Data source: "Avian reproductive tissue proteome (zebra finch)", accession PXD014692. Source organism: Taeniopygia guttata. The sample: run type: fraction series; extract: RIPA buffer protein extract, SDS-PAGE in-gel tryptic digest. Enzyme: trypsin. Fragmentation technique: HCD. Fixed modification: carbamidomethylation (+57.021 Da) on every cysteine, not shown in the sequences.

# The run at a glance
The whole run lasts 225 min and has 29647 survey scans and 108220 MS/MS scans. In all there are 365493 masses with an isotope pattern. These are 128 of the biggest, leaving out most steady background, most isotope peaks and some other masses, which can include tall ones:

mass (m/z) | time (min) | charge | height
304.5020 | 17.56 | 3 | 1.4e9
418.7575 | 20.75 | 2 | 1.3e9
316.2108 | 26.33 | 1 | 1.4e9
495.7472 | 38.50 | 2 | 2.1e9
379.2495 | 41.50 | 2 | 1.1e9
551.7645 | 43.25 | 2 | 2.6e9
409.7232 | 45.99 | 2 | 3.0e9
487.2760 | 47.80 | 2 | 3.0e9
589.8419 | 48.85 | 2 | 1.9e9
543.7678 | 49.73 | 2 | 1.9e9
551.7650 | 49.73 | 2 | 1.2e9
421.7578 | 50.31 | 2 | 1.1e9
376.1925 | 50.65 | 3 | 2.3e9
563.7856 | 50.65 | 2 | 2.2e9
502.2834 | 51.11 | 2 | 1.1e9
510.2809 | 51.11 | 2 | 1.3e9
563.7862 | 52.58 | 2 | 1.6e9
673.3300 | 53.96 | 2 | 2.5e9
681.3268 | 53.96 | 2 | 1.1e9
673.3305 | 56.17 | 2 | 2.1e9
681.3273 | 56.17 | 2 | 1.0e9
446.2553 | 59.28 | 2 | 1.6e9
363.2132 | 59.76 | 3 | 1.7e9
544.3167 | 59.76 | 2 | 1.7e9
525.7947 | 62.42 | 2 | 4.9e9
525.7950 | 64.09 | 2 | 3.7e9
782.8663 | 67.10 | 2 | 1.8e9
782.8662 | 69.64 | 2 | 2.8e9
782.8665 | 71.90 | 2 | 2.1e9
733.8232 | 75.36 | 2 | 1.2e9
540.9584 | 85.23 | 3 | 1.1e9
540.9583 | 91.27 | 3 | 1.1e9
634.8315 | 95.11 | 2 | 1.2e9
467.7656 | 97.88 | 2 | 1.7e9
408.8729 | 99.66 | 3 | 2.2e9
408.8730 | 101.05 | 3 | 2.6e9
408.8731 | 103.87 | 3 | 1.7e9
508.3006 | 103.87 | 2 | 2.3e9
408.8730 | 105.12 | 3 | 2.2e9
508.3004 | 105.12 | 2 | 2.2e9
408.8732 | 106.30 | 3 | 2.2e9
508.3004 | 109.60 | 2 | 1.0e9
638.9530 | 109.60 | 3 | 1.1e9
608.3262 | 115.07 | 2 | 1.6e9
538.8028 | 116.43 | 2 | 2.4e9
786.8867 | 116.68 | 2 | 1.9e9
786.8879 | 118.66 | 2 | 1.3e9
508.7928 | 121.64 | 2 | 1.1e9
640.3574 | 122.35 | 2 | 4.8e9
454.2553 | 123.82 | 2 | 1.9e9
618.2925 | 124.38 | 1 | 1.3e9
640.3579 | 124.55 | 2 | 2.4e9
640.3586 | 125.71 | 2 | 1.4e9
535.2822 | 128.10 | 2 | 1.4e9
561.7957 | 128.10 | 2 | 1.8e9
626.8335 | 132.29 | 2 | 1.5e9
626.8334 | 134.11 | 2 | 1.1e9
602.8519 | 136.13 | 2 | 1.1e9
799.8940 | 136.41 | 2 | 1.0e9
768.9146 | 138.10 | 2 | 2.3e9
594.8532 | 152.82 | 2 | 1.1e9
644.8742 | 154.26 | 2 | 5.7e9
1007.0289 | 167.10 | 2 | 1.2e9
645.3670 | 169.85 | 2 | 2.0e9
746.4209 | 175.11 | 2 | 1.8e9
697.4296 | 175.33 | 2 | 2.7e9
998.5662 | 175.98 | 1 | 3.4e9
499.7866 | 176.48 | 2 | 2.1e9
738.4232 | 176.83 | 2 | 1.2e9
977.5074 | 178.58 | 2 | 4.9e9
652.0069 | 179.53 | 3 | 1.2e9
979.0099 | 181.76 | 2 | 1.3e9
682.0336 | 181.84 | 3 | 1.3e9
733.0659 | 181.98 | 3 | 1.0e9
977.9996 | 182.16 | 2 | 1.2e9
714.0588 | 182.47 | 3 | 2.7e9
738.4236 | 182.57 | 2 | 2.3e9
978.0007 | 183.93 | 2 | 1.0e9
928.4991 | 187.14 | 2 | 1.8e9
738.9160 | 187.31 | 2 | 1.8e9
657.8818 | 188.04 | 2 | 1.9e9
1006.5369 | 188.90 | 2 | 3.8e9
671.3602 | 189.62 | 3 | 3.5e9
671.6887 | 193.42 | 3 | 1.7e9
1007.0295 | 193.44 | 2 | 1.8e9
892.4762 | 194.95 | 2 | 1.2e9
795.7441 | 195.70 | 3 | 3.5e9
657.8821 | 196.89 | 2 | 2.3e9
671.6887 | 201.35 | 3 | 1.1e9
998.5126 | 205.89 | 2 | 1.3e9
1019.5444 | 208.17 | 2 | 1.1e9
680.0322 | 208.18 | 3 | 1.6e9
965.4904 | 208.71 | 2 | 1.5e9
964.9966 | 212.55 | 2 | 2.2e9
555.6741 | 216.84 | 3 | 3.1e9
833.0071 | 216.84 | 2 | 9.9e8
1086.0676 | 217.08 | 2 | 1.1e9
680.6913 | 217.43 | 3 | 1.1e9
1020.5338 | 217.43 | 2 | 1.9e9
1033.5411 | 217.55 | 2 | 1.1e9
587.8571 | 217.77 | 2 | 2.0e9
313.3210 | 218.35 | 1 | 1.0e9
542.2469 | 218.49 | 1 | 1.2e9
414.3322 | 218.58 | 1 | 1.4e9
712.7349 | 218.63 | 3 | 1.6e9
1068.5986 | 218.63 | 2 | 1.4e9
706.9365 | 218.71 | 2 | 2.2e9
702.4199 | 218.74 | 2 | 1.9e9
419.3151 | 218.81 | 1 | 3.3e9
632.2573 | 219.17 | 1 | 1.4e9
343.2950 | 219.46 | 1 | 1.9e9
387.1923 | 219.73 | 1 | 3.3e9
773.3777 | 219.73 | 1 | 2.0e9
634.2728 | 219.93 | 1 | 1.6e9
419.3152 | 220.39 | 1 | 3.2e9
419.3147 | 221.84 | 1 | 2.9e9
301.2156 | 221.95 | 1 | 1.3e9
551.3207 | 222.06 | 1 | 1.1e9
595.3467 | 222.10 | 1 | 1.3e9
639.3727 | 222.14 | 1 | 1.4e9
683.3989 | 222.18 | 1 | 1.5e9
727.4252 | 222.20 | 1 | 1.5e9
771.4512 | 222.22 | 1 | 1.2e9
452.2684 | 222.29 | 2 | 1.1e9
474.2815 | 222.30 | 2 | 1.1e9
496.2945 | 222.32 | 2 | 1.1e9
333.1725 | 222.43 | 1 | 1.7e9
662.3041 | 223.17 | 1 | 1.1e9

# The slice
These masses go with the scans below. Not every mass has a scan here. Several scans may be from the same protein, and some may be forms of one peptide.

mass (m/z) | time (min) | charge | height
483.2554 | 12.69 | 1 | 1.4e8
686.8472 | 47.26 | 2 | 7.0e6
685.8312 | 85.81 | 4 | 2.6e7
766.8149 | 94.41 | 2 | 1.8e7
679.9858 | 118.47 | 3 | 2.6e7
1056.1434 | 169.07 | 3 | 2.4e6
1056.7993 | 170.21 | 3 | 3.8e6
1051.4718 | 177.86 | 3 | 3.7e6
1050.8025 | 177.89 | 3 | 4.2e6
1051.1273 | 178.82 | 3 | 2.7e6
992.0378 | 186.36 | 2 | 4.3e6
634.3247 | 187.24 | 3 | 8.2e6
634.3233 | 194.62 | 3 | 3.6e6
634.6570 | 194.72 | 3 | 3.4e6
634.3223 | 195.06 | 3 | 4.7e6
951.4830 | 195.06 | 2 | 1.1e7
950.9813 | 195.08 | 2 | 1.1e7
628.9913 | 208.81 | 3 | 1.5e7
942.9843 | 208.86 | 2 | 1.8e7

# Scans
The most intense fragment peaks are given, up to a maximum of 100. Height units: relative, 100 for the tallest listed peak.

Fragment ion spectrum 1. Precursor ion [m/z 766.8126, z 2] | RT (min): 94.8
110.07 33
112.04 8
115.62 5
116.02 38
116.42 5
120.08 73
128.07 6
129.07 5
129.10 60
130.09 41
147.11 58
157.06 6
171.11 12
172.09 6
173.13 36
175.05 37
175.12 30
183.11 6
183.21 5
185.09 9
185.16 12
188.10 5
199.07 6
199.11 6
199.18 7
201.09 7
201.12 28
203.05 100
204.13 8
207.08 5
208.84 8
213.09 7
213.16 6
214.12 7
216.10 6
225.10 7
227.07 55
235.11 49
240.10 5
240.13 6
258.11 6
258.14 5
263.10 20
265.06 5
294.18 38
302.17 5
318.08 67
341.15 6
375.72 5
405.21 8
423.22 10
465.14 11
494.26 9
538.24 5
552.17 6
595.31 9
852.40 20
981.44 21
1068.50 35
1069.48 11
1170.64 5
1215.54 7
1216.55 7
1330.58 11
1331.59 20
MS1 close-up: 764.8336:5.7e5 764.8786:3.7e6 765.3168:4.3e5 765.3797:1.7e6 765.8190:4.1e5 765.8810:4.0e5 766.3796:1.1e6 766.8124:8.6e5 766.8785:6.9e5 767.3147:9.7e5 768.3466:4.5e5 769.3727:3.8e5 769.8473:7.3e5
First choice: [+42.0106]-CDFSEEQTAEFK
Probability correct: 0.99
Identified fragments: 120.08 -> immonium F; 129.10 -> y(1)-18; 130.09 -> y(1)-17; 147.11 -> y(1); 175.05 -> a(1); 201.09 -> int AE; 203.05 -> b(1); 235.11 -> int FS; 258.11 -> int EQ; 263.10 -> int DF; 294.18 -> y(2); 318.08 -> b(2); 405.21 -> y(3)-18; 423.22 -> y(3); 465.14 -> b(3); 494.26 -> y(4); 552.17 -> b(4); 595.31 -> y(5); 852.40 -> y(7); 981.44 -> y(8); 1068.50 -> y(9); 1215.54 -> y(10); 1216.55 -> y(10) M+1; 1330.58 -> y(11)

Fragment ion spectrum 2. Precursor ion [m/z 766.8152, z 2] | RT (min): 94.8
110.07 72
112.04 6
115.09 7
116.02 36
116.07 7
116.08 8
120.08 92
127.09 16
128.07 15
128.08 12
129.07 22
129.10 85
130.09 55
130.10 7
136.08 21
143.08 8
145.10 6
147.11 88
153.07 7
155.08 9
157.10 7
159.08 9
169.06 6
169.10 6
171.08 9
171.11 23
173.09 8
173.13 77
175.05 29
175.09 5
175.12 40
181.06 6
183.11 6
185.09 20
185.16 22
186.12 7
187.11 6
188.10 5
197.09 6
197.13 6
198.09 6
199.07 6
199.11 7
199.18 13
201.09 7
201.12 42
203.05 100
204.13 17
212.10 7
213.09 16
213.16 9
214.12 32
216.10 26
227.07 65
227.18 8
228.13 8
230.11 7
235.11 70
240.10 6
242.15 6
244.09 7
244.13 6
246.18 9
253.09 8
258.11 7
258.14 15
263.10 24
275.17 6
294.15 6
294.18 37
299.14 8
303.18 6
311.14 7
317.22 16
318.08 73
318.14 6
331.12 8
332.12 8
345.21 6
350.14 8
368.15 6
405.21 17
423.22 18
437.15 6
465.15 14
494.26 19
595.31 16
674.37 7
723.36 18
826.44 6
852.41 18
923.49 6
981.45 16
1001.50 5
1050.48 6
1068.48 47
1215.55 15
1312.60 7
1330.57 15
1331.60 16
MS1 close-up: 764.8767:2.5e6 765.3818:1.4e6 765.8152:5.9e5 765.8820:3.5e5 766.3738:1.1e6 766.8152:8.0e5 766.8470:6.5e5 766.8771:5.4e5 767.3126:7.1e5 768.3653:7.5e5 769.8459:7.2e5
The same precursor as scan 1 and at about the same time. Shared peaks include scan 1's y(3), y(4), y(5), y(7), y(8), y(9), y(10) and y(11).
First choice: [+42.0106]-CDFSEEQTAEFK
Probability correct: 0.99
Identified fragments: 120.08 -> immonium F; 129.10 -> y(1)-18; 130.09 -> y(1)-17; 147.11 -> y(1); 175.05 -> a(1); 203.05 -> b(1); 294.18 -> y(2); 318.08 -> b(2); 332.12 -> int DFS-18; 350.14 -> int DFS; 405.21 -> y(3)-18; 423.22 -> y(3); 437.15 -> a(3); 465.15 -> b(3); 494.26 -> y(4); 595.31 -> y(5); 723.36 -> y(6); 852.41 -> y(7); 981.45 -> y(8); 1050.48 -> y(9)-18; 1068.48 -> y(9); 1215.55 -> y(10); 1330.57 -> y(11)

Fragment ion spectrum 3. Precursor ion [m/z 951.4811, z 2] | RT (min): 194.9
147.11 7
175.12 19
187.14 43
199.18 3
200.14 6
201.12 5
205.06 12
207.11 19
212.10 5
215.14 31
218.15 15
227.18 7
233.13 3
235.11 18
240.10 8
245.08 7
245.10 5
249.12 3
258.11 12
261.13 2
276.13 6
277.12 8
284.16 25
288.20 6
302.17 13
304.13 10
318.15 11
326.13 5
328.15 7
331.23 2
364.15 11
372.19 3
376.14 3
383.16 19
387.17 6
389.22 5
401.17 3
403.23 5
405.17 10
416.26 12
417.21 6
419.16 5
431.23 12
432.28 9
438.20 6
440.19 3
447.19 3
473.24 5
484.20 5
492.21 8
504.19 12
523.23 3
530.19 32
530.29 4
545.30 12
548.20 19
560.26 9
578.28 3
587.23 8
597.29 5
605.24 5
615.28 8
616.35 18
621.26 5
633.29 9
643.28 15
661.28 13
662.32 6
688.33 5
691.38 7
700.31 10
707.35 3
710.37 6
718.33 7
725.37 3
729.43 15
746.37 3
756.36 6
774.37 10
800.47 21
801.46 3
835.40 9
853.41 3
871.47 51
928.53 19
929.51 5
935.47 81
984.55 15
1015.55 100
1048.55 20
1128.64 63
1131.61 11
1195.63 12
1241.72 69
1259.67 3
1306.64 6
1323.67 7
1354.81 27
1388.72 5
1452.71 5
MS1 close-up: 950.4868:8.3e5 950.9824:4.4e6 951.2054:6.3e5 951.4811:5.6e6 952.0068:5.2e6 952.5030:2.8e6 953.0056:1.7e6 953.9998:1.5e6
First choice: TLSFEQFLPM[+15.9949]MQTIAK picked at isotope +1
Probability correct: 0.85
Other contenders: TLSFEQFLPMM[+15.9949]QTIAK picked at isotope +1 - 0.10
The fragments leave the site open.
Identified fragments under the best match: 147.11 -> y(1); 187.14 -> a(2); 200.14 -> y(2)-18; 201.12 -> y(2)-17; 215.14 -> b(2); 218.15 -> y(2); 284.16 -> b(3)-18; 302.17 -> b(3); 331.23 -> y(3); 364.15 -> int SFE; 376.14 -> int PM[+15.9949]M; 387.17 -> int FEQ-18; 389.22 -> int QFL; 405.17 -> int FEQ; 431.23 -> b(4)-18; 432.28 -> y(4); 492.21 -> int SFEQ; 504.19 -> int PM[+15.9949]MQ; 578.28 -> b(5); 605.24 -> int PM[+15.9949]MQT; 688.33 -> b(6)-18; 691.38 -> y(6); 718.33 -> int PM[+15.9949]MQTI; 835.40 -> b(7)-18; 853.41 -> b(7); 871.47 -> y(8)-64; 935.47 -> y(8); 984.55 -> y(9)-64; 1048.55 -> y(9); 1195.63 -> y(10); 1306.64 -> y(11)-17; 1323.67 -> y(11); 1388.72 -> y(12)-64; 1452.71 -> y(12)

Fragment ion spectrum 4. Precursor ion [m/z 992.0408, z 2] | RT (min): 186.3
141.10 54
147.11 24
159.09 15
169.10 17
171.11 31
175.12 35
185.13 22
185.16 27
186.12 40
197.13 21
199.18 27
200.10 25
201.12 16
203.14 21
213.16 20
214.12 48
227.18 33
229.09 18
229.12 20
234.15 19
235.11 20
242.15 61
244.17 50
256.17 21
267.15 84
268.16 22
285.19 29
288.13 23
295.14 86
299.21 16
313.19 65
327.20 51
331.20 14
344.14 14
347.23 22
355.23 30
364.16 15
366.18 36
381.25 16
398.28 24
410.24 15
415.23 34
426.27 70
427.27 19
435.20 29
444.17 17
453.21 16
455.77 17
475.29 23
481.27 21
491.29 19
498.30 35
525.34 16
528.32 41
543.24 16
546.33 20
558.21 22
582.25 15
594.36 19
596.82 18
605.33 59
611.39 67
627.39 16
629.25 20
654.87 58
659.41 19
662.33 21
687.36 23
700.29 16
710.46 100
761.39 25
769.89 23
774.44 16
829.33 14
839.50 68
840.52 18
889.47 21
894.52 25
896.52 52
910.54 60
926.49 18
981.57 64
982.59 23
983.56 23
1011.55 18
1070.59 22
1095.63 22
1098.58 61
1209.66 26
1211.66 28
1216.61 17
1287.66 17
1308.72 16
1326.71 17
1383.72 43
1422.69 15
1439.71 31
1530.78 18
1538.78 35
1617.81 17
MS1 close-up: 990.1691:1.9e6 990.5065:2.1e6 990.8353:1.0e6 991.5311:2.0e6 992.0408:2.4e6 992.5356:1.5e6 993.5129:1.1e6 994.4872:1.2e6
First choice: ALGQNPTNAEVMKVLGNPK picked at isotope +2
Probability correct: 0.35
Identified fragments: 147.11 -> y(1); 185.13 -> b(2); 242.15 -> b(3); 244.17 -> y(2); 415.23 -> y(4); 528.32 -> y(5); 627.39 -> y(6); 1383.72 -> y(13)-17

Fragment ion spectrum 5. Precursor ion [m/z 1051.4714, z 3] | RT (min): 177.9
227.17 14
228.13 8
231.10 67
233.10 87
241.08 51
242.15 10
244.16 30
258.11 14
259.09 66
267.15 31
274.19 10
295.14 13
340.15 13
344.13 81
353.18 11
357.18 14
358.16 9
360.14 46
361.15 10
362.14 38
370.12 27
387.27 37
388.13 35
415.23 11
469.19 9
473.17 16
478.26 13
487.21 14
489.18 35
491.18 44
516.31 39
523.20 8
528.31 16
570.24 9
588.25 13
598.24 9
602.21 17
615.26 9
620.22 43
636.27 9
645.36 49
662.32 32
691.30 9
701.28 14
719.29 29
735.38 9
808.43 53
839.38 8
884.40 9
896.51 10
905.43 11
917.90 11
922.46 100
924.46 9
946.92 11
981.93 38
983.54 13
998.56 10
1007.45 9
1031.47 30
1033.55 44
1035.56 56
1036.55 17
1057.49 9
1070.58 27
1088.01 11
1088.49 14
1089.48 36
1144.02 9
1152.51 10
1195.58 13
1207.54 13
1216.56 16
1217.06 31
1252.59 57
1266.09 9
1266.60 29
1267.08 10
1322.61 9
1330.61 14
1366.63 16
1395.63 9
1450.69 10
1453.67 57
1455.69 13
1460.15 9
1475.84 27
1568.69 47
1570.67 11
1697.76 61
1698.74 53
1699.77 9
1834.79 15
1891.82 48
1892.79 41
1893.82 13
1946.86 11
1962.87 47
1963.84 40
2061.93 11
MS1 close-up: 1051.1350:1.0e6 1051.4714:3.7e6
First choice: MTEEEVEQLVAGHEDSNGCINYEELVR picked at isotope +2
Probability correct: 0.99
Identified fragments: 228.13 -> int IN; 231.10 -> int TE; 233.10 -> b(2); 241.08 -> int EE-18; 242.15 -> int QL; 258.11 -> int EQ; 259.09 -> int EE; 274.19 -> y(2); 340.15 -> int EEV-18; 344.13 -> b(3)-18; 357.18 -> int VEQ; 358.16 -> int EEV; 360.14 -> int TEE; 362.14 -> b(3); 370.12 -> int EEE-18; 387.27 -> y(3); 388.13 -> int EEE; 473.17 -> b(4)-18; 489.18 -> int TEEE; 491.18 -> b(4); 516.31 -> y(4); 602.21 -> b(5)-18; 620.22 -> b(5); 645.36 -> y(5); 691.30 -> a(6); 701.28 -> b(6)-18; 719.29 -> b(6); 808.43 -> y(6); 905.43 -> y(7)-17; 917.90 -> y(15)(2+); 922.46 -> y(7); 981.93 -> y(17)(2+); 1031.47 -> y(18)(2+); 1035.56 -> y(8); 1088.01 -> y(19)(2+); 1089.48 -> b(9); 1195.58 -> y(9); 1207.54 -> y(21)-18(2+); 1216.56 -> y(21)(2+); 1217.06 -> y(21)(2+) M+1; 1252.59 -> y(10); 1266.09 -> y(22)(2+); 1330.61 -> y(23)(2+); 1366.63 -> y(11); 1453.67 -> b(13); 1568.69 -> y(13); 1697.76 -> b(15); 1834.79 -> y(15); 1891.82 -> y(16); 1962.87 -> y(17); 2061.93 -> y(18)

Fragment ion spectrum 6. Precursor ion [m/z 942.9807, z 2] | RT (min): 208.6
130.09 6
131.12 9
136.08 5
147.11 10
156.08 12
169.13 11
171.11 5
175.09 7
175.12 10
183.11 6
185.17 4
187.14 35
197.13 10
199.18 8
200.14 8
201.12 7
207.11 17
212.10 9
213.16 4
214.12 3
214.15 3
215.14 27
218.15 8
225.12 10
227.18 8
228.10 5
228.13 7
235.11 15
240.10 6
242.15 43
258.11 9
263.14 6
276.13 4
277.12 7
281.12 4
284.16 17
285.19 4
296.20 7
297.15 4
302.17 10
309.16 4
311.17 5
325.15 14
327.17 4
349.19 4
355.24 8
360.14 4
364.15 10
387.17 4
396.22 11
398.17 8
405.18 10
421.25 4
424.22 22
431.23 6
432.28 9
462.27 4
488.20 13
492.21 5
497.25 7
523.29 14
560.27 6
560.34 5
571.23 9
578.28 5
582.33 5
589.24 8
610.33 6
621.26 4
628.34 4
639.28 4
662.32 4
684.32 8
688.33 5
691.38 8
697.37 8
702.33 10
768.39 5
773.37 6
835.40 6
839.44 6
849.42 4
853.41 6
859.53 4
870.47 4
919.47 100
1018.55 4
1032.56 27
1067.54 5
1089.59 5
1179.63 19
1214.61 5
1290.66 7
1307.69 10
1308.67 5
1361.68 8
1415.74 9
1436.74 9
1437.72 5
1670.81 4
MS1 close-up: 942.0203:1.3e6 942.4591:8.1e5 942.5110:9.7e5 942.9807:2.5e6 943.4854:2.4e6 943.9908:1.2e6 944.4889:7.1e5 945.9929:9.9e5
First choice: TLSFEQFLPMMQTIAK
Probability correct: 0.99
Identified fragments: 130.09 -> y(1)-17; 147.11 -> y(1); 187.14 -> a(2); 197.13 -> b(2)-18; 200.14 -> y(2)-18; 201.12 -> y(2)-17; 215.14 -> b(2); 218.15 -> y(2); 284.16 -> b(3)-18; 302.17 -> b(3); 360.14 -> int PMM; 364.15 -> int SFE; 387.17 -> int FEQ-18; 405.18 -> int FEQ; 431.23 -> b(4)-18; 432.28 -> y(4); 488.20 -> int PMMQ; 492.21 -> int SFEQ; 560.27 -> b(5)-18; 560.34 -> y(5); 578.28 -> b(5); 589.24 -> int PMMQT; 688.33 -> b(6)-18; 691.38 -> y(6); 702.33 -> int PMMQTI; 835.40 -> b(7)-18; 853.41 -> b(7); 919.47 -> y(8); 1032.56 -> y(9); 1179.63 -> y(10); 1290.66 -> y(11)-17; 1307.69 -> y(11); 1436.74 -> y(12); 1670.81 -> y(14)

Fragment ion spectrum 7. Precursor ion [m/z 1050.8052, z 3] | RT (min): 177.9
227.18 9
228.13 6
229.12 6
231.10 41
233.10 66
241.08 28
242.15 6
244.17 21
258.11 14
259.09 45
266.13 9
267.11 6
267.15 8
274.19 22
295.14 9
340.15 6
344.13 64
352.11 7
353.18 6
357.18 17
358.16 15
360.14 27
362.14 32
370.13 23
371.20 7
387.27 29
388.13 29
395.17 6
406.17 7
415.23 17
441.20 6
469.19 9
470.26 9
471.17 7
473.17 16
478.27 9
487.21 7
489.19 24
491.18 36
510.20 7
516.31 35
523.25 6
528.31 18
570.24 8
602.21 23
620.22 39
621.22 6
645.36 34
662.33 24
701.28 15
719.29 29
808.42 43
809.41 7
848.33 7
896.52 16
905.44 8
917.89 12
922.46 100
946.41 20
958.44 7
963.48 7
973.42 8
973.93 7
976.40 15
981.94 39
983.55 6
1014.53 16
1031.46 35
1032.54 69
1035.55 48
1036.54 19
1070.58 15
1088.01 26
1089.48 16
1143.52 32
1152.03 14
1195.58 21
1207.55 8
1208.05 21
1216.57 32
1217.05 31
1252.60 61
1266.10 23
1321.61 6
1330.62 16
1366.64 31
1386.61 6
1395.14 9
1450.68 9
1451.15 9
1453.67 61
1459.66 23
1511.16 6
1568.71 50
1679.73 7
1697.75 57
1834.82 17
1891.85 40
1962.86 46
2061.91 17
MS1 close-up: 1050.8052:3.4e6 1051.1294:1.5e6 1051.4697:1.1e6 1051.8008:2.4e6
First choice: MTEEEVEQLVAGHEDSNGCINYEELVR
Probability correct: 0.99
Identified fragments: 228.13 -> int IN; 229.12 -> int EV; 231.10 -> int TE; 233.10 -> b(2); 241.08 -> int EE-18; 242.15 -> int QL; 258.11 -> int EQ; 259.09 -> int EE; 266.13 -> int AGH; 267.11 -> int HE; 274.19 -> y(2); 340.15 -> int EEV-18; 344.13 -> b(3)-18; 353.18 -> int EQL-18; 357.18 -> int VEQ; 358.16 -> int EEV; 360.14 -> int TEE; 362.14 -> b(3); 370.13 -> int EEE-18; 371.20 -> int EQL; 387.27 -> y(3); 388.13 -> int EEE; 395.17 -> int AGHE; 470.26 -> int VEQL; 473.17 -> b(4)-18; 487.21 -> int EEEV; 489.19 -> int TEEE; 491.18 -> b(4); 516.31 -> y(4); 602.21 -> b(5)-18; 620.22 -> b(5); 645.36 -> y(5); 701.28 -> b(6)-18; 719.29 -> b(6); 808.42 -> y(6); 848.33 -> b(7); 905.44 -> y(7)-17; 917.89 -> y(15)(2+); 922.46 -> y(7); 946.41 -> y(16)(2+); 973.42 -> y(17)-17(2+); 976.40 -> b(8); 981.94 -> y(17)(2+); 1031.46 -> y(18)(2+); 1035.55 -> y(8); 1088.01 -> y(19)(2+); 1089.48 -> b(9); 1143.52 -> y(20)-17(2+); 1152.03 -> y(20)(2+); 1195.58 -> y(9); 1207.55 -> y(21)-18(2+); 1208.05 -> y(21)-17(2+); 1216.57 -> y(21)(2+); 1252.60 -> y(10); 1266.10 -> y(22)(2+); 1321.61 -> y(23)-18(2+); 1330.62 -> y(23)(2+); 1366.64 -> y(11); 1386.61 -> y(24)-17(2+); 1395.14 -> y(24)(2+); 1451.15 -> y(25)-17(2+); 1453.67 -> b(13); 1459.66 -> y(25)(2+); 1568.71 -> y(13); 1679.73 -> b(15)-18; 1697.75 -> b(15); 1834.82 -> y(15); 1891.85 -> y(16); 1962.86 -> y(17); 2061.91 -> y(18)

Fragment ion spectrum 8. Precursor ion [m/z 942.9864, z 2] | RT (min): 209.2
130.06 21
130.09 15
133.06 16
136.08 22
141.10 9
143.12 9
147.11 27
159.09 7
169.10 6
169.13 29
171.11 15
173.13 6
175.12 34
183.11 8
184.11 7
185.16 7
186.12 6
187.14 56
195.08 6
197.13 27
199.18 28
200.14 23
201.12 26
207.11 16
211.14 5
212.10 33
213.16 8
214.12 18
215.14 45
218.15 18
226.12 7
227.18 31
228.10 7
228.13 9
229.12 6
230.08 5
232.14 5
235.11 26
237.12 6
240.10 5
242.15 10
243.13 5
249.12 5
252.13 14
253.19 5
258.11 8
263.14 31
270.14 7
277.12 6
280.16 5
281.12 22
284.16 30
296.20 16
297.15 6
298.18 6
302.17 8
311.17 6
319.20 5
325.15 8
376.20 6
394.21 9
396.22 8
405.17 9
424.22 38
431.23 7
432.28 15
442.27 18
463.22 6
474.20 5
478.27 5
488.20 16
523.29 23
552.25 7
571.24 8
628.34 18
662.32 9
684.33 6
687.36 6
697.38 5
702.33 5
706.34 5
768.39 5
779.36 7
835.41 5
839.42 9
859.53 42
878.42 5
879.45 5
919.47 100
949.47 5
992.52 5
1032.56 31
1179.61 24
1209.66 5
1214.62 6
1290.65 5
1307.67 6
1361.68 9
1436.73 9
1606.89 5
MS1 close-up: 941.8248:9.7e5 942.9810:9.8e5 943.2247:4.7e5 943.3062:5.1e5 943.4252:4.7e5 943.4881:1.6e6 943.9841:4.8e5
Same precursor as scan 6. Recurring here: that scan's b(2), b(3), y(1), y(2), y(4), y(8), y(9) and y(12).
First choice: TLSFEQFLPMMQTIAK
Probability correct: 0.99
Identified fragments: 130.09 -> y(1)-17; 147.11 -> y(1); 187.14 -> a(2); 197.13 -> b(2)-18; 200.14 -> y(2)-18; 201.12 -> y(2)-17; 215.14 -> b(2); 218.15 -> y(2); 284.16 -> b(3)-18; 302.17 -> b(3); 405.17 -> int FEQ; 431.23 -> b(4)-18; 432.28 -> y(4); 488.20 -> int PMMQ; 702.33 -> int PMMQTI; 706.34 -> b(6); 919.47 -> y(8); 949.47 -> b(8)-17; 1032.56 -> y(9); 1290.65 -> y(11)-17; 1436.73 -> y(12)

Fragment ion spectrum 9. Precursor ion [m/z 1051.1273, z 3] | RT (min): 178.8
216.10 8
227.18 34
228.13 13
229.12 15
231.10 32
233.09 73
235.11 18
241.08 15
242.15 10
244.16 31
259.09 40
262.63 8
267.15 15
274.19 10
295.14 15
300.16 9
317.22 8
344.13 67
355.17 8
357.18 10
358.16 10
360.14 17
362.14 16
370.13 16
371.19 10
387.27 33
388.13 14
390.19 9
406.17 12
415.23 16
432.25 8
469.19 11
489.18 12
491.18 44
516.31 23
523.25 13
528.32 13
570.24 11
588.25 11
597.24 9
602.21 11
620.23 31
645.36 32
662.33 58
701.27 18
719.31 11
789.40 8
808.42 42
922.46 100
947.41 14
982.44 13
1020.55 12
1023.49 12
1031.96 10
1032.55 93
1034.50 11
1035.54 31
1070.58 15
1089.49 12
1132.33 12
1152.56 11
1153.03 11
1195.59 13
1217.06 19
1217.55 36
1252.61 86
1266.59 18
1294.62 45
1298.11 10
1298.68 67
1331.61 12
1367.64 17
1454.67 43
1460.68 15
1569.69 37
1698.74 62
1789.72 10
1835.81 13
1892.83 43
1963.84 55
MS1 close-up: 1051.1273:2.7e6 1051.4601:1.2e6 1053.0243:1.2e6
Compared with scan 7, this peptide measures about 0.97 Da heavier. Recurring here: scan 7's y(3), y(4), y(5), y(6), y(7), y(8), y(9) and y(10). Shifted by that mass, divided by the ion's charge: scan 7's y(13) to 1569.69, y(15) to 1835.81, y(16) to 1892.83, y(17) to 1963.84, y(17)(2+) to 982.44.
First choice: MTEEEVEQLVAGHEDSN[+0.9840]GCINYEELVR
Probability correct: 0.99
Identified fragments: 228.13 -> int IN; 229.12 -> int EV; 231.10 -> int TE; 233.09 -> b(2); 241.08 -> int EE-18; 242.15 -> int QL; 259.09 -> int EE; 274.19 -> y(2); 344.13 -> b(3)-18; 357.18 -> int VEQ; 358.16 -> int EEV; 360.14 -> int TEE; 362.14 -> b(3); 370.13 -> int EEE-18; 387.27 -> y(3); 388.13 -> int EEE; 489.18 -> int TEEE; 491.18 -> b(4); 516.31 -> y(4); 602.21 -> b(5)-18; 620.23 -> b(5); 645.36 -> y(5); 701.27 -> b(6)-18; 719.31 -> y(12)-17(2+); 808.42 -> y(6); 922.46 -> y(7); 982.44 -> y(17)(2+); 1031.96 -> y(18)(2+); 1035.54 -> y(8); 1089.49 -> b(9); 1152.56 -> y(20)(2+); 1195.59 -> y(9); 1217.06 -> y(21)(2+); 1252.61 -> y(10); 1266.59 -> y(22)(2+); 1367.64 -> y(11); 1454.67 -> y(12); 1569.69 -> y(13); 1698.74 -> y(14); 1835.81 -> y(15); 1892.83 -> y(16); 1963.84 -> y(17)

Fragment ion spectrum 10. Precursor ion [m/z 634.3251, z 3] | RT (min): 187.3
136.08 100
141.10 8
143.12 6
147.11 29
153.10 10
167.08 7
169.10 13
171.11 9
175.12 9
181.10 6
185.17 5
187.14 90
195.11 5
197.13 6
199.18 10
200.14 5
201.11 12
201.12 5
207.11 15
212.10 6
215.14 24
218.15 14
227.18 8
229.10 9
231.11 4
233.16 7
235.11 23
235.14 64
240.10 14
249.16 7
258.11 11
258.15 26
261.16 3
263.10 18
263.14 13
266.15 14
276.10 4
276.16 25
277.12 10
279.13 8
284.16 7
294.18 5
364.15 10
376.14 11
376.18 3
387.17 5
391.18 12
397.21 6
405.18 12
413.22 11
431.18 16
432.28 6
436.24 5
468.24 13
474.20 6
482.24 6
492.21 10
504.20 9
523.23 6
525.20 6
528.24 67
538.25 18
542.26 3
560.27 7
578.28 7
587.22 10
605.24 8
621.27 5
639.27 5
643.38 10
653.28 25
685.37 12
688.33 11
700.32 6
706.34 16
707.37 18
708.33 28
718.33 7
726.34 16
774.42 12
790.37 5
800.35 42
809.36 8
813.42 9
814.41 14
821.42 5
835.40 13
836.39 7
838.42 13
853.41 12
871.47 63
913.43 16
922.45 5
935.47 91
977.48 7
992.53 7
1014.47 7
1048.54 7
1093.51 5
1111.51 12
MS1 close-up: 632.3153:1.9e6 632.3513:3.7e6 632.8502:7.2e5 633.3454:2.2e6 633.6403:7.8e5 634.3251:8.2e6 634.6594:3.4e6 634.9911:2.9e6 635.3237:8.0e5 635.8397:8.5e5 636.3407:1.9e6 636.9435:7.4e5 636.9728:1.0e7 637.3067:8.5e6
Relative to scan 8, the neutral mass is about 16.00 Da heavier. The peaks in common include that scan's b(2), b(6), y(1), y(2) and y(4). Moved by the same mass: that scan's y(8) to 935.47, y(9) to 1048.54.
First choice: TLSFEQFLPMM[+15.9949]QTIAK
Probability correct: 0.90
Other contenders: TLSFEQFLPM[+15.9949]MQTIAK - 0.05
The fragments leave the site open.
Identified fragments under the best match: 147.11 -> y(1); 187.14 -> a(2); 197.13 -> b(2)-18; 200.14 -> y(2)-18; 201.12 -> y(2)-17; 215.14 -> b(2); 218.15 -> y(2); 284.16 -> b(3)-18; 364.15 -> int SFE; 376.14 -> int PMM[+15.9949]; 387.17 -> int FEQ-18; 405.18 -> int FEQ; 432.28 -> y(4); 436.24 -> y(8)-64(2+); 468.24 -> y(8)(2+); 492.21 -> int SFEQ; 504.20 -> int PMM[+15.9949]Q; 560.27 -> b(5)-18; 578.28 -> b(5); 605.24 -> int PMM[+15.9949]QT; 688.33 -> b(6)-18; 706.34 -> b(6); 707.37 -> y(6); 718.33 -> int PMM[+15.9949]QTI; 835.40 -> b(7)-18; 836.39 -> b(7)-17; 838.42 -> y(7); 853.41 -> b(7); 871.47 -> y(8)-64; 935.47 -> y(8); 1048.54 -> y(9)

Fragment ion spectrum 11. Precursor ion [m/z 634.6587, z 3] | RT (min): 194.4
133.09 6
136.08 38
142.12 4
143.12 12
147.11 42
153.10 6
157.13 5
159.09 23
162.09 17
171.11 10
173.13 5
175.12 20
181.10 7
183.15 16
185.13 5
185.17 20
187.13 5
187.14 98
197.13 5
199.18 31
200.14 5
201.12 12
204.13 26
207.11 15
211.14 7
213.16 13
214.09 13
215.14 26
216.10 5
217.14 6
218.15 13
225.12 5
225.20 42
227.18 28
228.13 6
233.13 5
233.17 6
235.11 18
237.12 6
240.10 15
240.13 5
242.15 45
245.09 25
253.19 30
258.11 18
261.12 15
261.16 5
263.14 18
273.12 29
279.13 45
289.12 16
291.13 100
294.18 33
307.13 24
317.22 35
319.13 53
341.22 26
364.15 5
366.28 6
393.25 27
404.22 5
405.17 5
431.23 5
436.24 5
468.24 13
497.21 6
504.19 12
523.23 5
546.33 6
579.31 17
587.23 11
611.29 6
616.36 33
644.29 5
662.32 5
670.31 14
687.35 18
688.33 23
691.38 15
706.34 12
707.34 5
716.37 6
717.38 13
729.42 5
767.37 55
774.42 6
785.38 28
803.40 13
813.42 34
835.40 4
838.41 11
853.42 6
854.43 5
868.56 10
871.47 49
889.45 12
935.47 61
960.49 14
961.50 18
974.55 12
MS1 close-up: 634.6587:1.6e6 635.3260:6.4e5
First choice: TLSFEQFLPM[+15.9949]MQTIAK picked at isotope +1
Probability correct: 0.95
Identified fragments: 147.11 -> y(1); 187.14 -> a(2); 197.13 -> b(2)-18; 200.14 -> y(2)-18; 201.12 -> y(2)-17; 215.14 -> b(2); 218.15 -> y(2); 431.23 -> b(4)-18; 436.24 -> y(8)-64(2+); 468.24 -> y(8)(2+); 688.33 -> b(6)-18; 691.38 -> y(6); 706.34 -> b(6); 774.42 -> y(7)-64; 835.40 -> b(7)-18; 838.41 -> y(7); 853.42 -> b(7); 871.47 -> y(8)-64; 935.47 -> y(8)

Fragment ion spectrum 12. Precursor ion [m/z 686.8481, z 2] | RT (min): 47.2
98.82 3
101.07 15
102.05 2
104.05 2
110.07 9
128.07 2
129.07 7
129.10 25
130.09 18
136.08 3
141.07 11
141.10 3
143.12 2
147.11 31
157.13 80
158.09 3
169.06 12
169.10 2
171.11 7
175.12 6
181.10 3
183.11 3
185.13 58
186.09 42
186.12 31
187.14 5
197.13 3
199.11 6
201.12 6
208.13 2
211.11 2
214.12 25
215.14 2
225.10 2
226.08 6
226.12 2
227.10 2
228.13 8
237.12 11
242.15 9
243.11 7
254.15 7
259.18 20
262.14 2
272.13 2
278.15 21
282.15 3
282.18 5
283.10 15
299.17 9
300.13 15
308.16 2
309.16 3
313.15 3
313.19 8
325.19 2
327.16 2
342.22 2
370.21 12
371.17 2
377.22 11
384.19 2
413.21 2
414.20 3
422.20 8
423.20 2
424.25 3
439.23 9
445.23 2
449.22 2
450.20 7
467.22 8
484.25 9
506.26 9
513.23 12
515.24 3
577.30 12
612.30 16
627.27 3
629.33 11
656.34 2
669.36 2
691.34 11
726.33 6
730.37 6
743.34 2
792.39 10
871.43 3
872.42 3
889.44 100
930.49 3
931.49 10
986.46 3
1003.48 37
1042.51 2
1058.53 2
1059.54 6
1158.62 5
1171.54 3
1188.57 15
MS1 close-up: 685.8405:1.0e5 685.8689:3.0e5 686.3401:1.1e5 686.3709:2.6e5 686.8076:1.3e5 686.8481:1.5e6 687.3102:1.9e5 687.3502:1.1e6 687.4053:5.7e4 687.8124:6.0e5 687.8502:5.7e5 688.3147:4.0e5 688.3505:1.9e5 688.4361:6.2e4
First choice: ALGQNPTNAEVMK
Probability correct: 0.99
Identified fragments: 101.07 -> immonium Q; 102.05 -> immonium E; 104.05 -> immonium M; 129.10 -> y(1)-18; 130.09 -> y(1)-17; 143.12 -> int LG-28; 147.11 -> y(1); 157.13 -> a(2); 158.09 -> int GQ-28; 171.11 -> int LG; 181.10 -> int PT-18; 185.13 -> b(2); 186.09 -> int GQ; 199.11 -> int PT; 242.15 -> b(3); 243.11 -> int QN; 278.15 -> y(2); 299.17 -> int LGQ; 300.13 -> int GQN; 313.15 -> int NPT; 342.22 -> a(4); 370.21 -> b(4); 377.22 -> y(3); 384.19 -> int PTNA; 413.21 -> int LGQN; 414.20 -> int NAEV; 467.22 -> b(5)-17; 484.25 -> b(5); 506.26 -> y(4); 513.23 -> int PTNAE; 577.30 -> y(5); 612.30 -> int PTNAEV; 691.34 -> y(6); 792.39 -> y(7); 871.43 -> y(8)-18; 872.42 -> y(8)-17; 889.44 -> y(8); 986.46 -> y(9)-17; 1003.48 -> y(9); 1171.54 -> y(11)-17; 1188.57 -> y(11)

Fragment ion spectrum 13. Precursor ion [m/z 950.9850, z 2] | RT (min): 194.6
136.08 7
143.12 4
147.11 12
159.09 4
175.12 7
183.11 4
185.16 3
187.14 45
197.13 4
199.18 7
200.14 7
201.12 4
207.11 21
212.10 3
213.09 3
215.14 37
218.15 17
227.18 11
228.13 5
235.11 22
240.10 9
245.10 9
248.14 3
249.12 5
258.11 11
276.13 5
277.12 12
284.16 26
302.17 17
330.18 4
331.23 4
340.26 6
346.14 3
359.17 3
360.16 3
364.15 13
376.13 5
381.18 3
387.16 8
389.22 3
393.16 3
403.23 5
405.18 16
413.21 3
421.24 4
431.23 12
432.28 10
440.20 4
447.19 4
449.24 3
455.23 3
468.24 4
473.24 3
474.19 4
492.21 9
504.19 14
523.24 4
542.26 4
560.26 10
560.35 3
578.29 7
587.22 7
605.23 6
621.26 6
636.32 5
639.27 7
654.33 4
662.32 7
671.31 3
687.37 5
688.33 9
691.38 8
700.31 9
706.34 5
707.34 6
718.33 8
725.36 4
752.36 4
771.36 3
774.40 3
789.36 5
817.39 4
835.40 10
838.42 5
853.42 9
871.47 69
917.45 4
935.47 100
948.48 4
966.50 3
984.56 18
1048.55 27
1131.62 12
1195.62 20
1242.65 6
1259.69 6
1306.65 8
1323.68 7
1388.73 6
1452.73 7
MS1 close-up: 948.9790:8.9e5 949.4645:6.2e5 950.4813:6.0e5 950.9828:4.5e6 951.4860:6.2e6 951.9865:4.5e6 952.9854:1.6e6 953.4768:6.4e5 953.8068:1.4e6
Same neutral mass as scan 10, at another charge, but 7 min later. A modification may sit on another residue here, which would move the fragments between the two sites. Shared peaks include that scan's b(7), y(1), y(2), y(4), y(7), y(8), y(8)(2+) and y(9).
First choice: TLSFEQFLPM[+15.9949]MQTIAK
Probability correct: 0.95
Other contenders: TLSFEQFLPMM[+15.9949]QTIAK - 0.05
The fragments leave the site open.
Identified fragments under the best match: 147.11 -> y(1); 187.14 -> a(2); 197.13 -> b(2)-18; 200.14 -> y(2)-18; 201.12 -> y(2)-17; 207.11 -> int SF-28; 215.14 -> b(2); 218.15 -> y(2); 235.11 -> int SF; 240.10 -> int EQ-18; 245.10 -> int PM[+15.9949]; 248.14 -> int QF-28; 249.12 -> int FE-28; 258.11 -> int EQ; 276.13 -> int QF; 277.12 -> int FE; 284.16 -> b(3)-18; 302.17 -> b(3); 331.23 -> y(3); 346.14 -> int SFE-18; 364.15 -> int SFE; 376.13 -> int PM[+15.9949]M; 387.16 -> int FEQ-18; 389.22 -> int QFL; 405.18 -> int FEQ; 421.24 -> a(4); 431.23 -> b(4)-18; 432.28 -> y(4); 449.24 -> b(4); 468.24 -> y(8)(2+); 492.21 -> int SFEQ; 504.19 -> int PM[+15.9949]MQ; 560.35 -> y(5); 578.29 -> b(5); 688.33 -> b(6)-18; 691.38 -> y(6); 706.34 -> b(6); 718.33 -> int PM[+15.9949]MQTI; 835.40 -> b(7)-18; 838.42 -> y(7); 853.42 -> b(7); 871.47 -> y(8)-64; 917.45 -> y(8)-18; 935.47 -> y(8); 948.48 -> b(8)-18; 966.50 -> b(8); 984.56 -> y(9)-64; 1048.55 -> y(9); 1131.62 -> y(10)-64; 1195.62 -> y(10); 1259.69 -> y(11)-64; 1306.65 -> y(11)-17; 1323.68 -> y(11); 1388.73 -> y(12)-64; 1452.73 -> y(12)

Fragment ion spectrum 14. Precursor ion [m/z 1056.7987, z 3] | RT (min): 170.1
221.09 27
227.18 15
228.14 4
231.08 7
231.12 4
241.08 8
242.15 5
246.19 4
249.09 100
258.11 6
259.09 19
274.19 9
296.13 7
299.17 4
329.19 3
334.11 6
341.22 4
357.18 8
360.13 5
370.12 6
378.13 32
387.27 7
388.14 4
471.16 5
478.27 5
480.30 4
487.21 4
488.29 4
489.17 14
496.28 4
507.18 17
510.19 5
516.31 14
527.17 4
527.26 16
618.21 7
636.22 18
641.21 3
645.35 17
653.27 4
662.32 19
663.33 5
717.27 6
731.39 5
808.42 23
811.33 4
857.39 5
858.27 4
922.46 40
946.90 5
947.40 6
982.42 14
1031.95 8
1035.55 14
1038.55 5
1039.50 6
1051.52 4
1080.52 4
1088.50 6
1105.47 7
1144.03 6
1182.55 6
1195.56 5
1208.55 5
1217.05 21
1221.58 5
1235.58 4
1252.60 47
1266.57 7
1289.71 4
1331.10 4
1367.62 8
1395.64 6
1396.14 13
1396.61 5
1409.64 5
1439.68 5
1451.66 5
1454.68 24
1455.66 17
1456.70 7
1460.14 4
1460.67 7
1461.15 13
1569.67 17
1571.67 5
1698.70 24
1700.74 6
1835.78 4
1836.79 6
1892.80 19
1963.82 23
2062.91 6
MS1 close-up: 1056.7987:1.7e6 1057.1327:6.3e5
First choice: M[+15.9949]TEEEVEQLVAGHEDSN[+0.9840]GCINYEELVR picked at isotope +1
Probability correct: 0.90
Identified fragments: 221.09 -> a(2); 228.14 -> int IN; 231.08 -> b(2)-18; 241.08 -> int EE-18; 242.15 -> int QL; 249.09 -> b(2); 258.11 -> int EQ; 259.09 -> int EE; 274.19 -> y(2); 341.22 -> int QLV; 357.18 -> int VEQ; 360.13 -> b(3)-18; 378.13 -> b(3); 387.27 -> y(3); 489.17 -> b(4)-18; 507.18 -> b(4); 516.31 -> y(4); 618.21 -> b(5)-18; 636.22 -> b(5); 645.35 -> y(5); 717.27 -> b(6)-18; 808.42 -> y(6); 922.46 -> y(7); 946.90 -> y(16)(2+); 947.40 -> y(16)(2+) M+1; 982.42 -> y(17)(2+); 1031.95 -> y(18)(2+); 1035.55 -> y(8); 1088.50 -> y(19)(2+); 1105.47 -> b(9); 1144.03 -> y(20)-17(2+); 1195.56 -> y(9); 1208.55 -> y(21)-17(2+); 1217.05 -> y(21)(2+); 1235.58 -> y(10)-17; 1252.60 -> y(10); 1266.57 -> y(22)(2+); 1331.10 -> y(23)(2+); 1367.62 -> y(11); 1395.64 -> y(24)(2+); 1396.14 -> y(24)(2+) M+1; 1451.66 -> b(13)-18; 1454.68 -> y(12); 1460.14 -> y(25)(2+); 1569.67 -> y(13); 1698.70 -> y(14); 1835.78 -> y(15); 1836.79 -> y(15) M+1; 1892.80 -> y(16); 1963.82 -> y(17); 2062.91 -> y(18)

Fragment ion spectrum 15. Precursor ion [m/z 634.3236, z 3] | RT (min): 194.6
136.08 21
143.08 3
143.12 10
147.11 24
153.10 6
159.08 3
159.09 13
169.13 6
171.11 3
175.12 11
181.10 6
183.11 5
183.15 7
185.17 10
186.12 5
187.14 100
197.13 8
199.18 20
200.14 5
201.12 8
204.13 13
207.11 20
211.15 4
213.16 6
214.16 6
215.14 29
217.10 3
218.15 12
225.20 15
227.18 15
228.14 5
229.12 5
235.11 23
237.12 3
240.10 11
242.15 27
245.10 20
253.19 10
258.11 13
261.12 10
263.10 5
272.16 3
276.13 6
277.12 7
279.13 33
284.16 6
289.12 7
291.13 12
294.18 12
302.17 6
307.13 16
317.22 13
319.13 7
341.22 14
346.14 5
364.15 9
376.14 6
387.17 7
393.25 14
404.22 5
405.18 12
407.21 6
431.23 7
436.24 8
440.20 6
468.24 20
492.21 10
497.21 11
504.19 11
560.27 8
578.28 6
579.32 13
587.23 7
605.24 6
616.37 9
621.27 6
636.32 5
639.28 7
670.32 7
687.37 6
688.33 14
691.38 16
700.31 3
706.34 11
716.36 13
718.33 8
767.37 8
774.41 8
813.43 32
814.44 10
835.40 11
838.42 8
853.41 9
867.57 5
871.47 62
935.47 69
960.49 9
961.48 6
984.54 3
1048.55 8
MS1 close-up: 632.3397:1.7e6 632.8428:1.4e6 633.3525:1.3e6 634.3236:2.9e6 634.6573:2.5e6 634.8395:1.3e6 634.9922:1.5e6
The same precursor as scan 10, but 7 min later. A modification may sit on another residue here, which would move the fragments between the two sites. Recurring here: that scan's b(6), b(7), y(1), y(2), y(7), y(8), y(8)(2+) and y(9).
First choice: TLSFEQFLPM[+15.9949]MQTIAK
Probability correct: 0.95
Identified fragments: 147.11 -> y(1); 187.14 -> a(2); 197.13 -> b(2)-18; 200.14 -> y(2)-18; 201.12 -> y(2)-17; 215.14 -> b(2); 218.15 -> y(2); 272.16 -> y(5)-17(2+); 284.16 -> b(3)-18; 302.17 -> b(3); 346.14 -> int SFE-18; 364.15 -> int SFE; 376.14 -> int PM[+15.9949]M; 387.17 -> int FEQ-18; 405.18 -> int FEQ; 431.23 -> b(4)-18; 436.24 -> y(8)-64(2+); 468.24 -> y(8)(2+); 492.21 -> int SFEQ; 504.19 -> int PM[+15.9949]MQ; 560.27 -> b(5)-18; 578.28 -> b(5); 605.24 -> int PM[+15.9949]MQT; 688.33 -> b(6)-18; 691.38 -> y(6); 706.34 -> b(6); 718.33 -> int PM[+15.9949]MQTI; 774.41 -> y(7)-64; 835.40 -> b(7)-18; 838.42 -> y(7); 853.41 -> b(7); 871.47 -> y(8)-64; 935.47 -> y(8); 1048.55 -> y(9)

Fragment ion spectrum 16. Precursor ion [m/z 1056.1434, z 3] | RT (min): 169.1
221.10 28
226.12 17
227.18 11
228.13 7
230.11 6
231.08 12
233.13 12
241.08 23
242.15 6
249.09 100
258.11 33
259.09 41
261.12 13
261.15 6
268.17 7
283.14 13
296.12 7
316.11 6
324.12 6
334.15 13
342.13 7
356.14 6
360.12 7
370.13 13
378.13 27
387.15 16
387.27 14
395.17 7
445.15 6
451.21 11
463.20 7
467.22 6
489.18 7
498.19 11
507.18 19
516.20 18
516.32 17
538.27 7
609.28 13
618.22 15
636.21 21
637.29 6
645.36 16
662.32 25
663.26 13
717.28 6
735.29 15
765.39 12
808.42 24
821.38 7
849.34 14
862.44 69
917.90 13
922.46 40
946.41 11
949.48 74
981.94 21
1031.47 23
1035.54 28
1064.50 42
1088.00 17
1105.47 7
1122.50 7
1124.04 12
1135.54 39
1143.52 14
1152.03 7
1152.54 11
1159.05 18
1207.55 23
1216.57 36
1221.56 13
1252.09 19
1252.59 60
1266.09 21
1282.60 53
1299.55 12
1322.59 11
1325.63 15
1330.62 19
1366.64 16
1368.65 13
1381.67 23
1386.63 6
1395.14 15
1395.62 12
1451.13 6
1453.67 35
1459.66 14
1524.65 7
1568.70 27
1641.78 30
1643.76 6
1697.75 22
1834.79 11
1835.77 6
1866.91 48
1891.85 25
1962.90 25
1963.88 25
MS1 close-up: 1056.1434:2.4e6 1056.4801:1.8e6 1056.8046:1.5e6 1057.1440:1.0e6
Compared with scan 7, this peptide measures about 16.01 Da heavier. The peaks in common include scan 7's y(18)(2+), y(19)(2+), y(20)(2+), y(21)(2+), y(22)(2+), y(23)(2+), y(24)(2+) and y(25)(2+). Moved by the same mass: scan 7's b(9) to 1105.47.
First choice: M[+15.9949]TEEEVEQLVAGHEDSNGCINYEELVR
Probability correct: 0.90
Identified fragments: 221.10 -> a(2); 228.13 -> int IN; 230.11 -> int EQ-28; 231.08 -> b(2)-18; 241.08 -> int EE-18; 242.15 -> int QL; 249.09 -> b(2); 258.11 -> int EQ; 259.09 -> int EE; 360.12 -> b(3)-18; 378.13 -> b(3); 387.27 -> y(3); 395.17 -> int AGHE; 507.18 -> b(4); 516.32 -> y(4); 636.21 -> b(5); 645.36 -> y(5); 717.28 -> b(6)-18; 735.29 -> b(6); 808.42 -> y(6); 917.90 -> y(15)(2+); 922.46 -> y(7); 946.41 -> y(16)(2+); 981.94 -> y(17)(2+); 1031.47 -> y(18)(2+); 1035.54 -> y(8); 1088.00 -> y(19)(2+); 1105.47 -> b(9); 1143.52 -> y(20)-17(2+); 1152.03 -> y(20)(2+); 1207.55 -> y(21)-18(2+); 1216.57 -> y(21)(2+); 1252.59 -> y(10); 1266.09 -> y(22)(2+); 1330.62 -> y(23)(2+); 1366.64 -> y(11); 1386.63 -> y(24)-17(2+); 1395.14 -> y(24)(2+); 1451.13 -> y(25)-17(2+); 1453.67 -> y(12); 1459.66 -> y(25)(2+); 1568.70 -> y(13); 1697.75 -> y(14); 1834.79 -> y(15); 1891.85 -> y(16)

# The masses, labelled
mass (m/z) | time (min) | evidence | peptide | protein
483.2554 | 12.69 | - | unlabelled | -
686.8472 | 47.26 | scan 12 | ALGQNPTNAEVMK | MYL6
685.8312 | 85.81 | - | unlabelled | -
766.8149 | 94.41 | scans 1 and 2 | [+42.0106]-CDFSEEQTAEFK | MYL6
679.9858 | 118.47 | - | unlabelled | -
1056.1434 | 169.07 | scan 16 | M[+15.9949]TEEEVEQLVAGHEDSNGCINYEELVR | a variant or close relative of MYL6
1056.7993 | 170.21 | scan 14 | M[+15.9949]TEEEVEQLVAGHEDSN[+0.9840]GCINYEELVR picked at isotope +1 | a variant or close relative of MYL6
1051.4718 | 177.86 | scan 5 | MTEEEVEQLVAGHEDSNGCINYEELVR picked at isotope +2 | a variant or close relative of MYL6
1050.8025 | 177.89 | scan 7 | MTEEEVEQLVAGHEDSNGCINYEELVR | a variant or close relative of MYL6
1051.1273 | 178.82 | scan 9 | MTEEEVEQLVAGHEDSN[+0.9840]GCINYEELVR | a variant or close relative of MYL6
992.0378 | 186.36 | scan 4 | ALGQNPTNAEVMKVLGNPK picked at isotope +2 (only a guess) | MYL6, if the peptide is right
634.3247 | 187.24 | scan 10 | TLSFEQFLPMM[+15.9949]QTIAK (site uncertain) | MYL6
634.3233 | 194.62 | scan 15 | TLSFEQFLPM[+15.9949]MQTIAK | MYL6
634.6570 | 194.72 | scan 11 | TLSFEQFLPM[+15.9949]MQTIAK picked at isotope +1 | MYL6
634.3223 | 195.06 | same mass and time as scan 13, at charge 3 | TLSFEQFLPM[+15.9949]MQTIAK (site uncertain) | MYL6
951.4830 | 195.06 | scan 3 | TLSFEQFLPM[+15.9949]MQTIAK picked at isotope +1 (site uncertain) | MYL6
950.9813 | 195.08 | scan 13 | TLSFEQFLPM[+15.9949]MQTIAK (site uncertain) | MYL6
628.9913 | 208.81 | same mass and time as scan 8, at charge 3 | TLSFEQFLPMMQTIAK | MYL6
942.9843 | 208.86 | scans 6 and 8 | TLSFEQFLPMMQTIAK | MYL6

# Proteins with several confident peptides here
- Scans 1, 2, 3, 5, 6, 7, 8, 9, 10, 11, 12, 13, 14, 15 and 16: 4 peptides of Myosin, light chain 6, alkali, smooth muscle and non-muscle (MYL6, A0A674H1F7) or of its close relatives. Scan 4 may belong here too.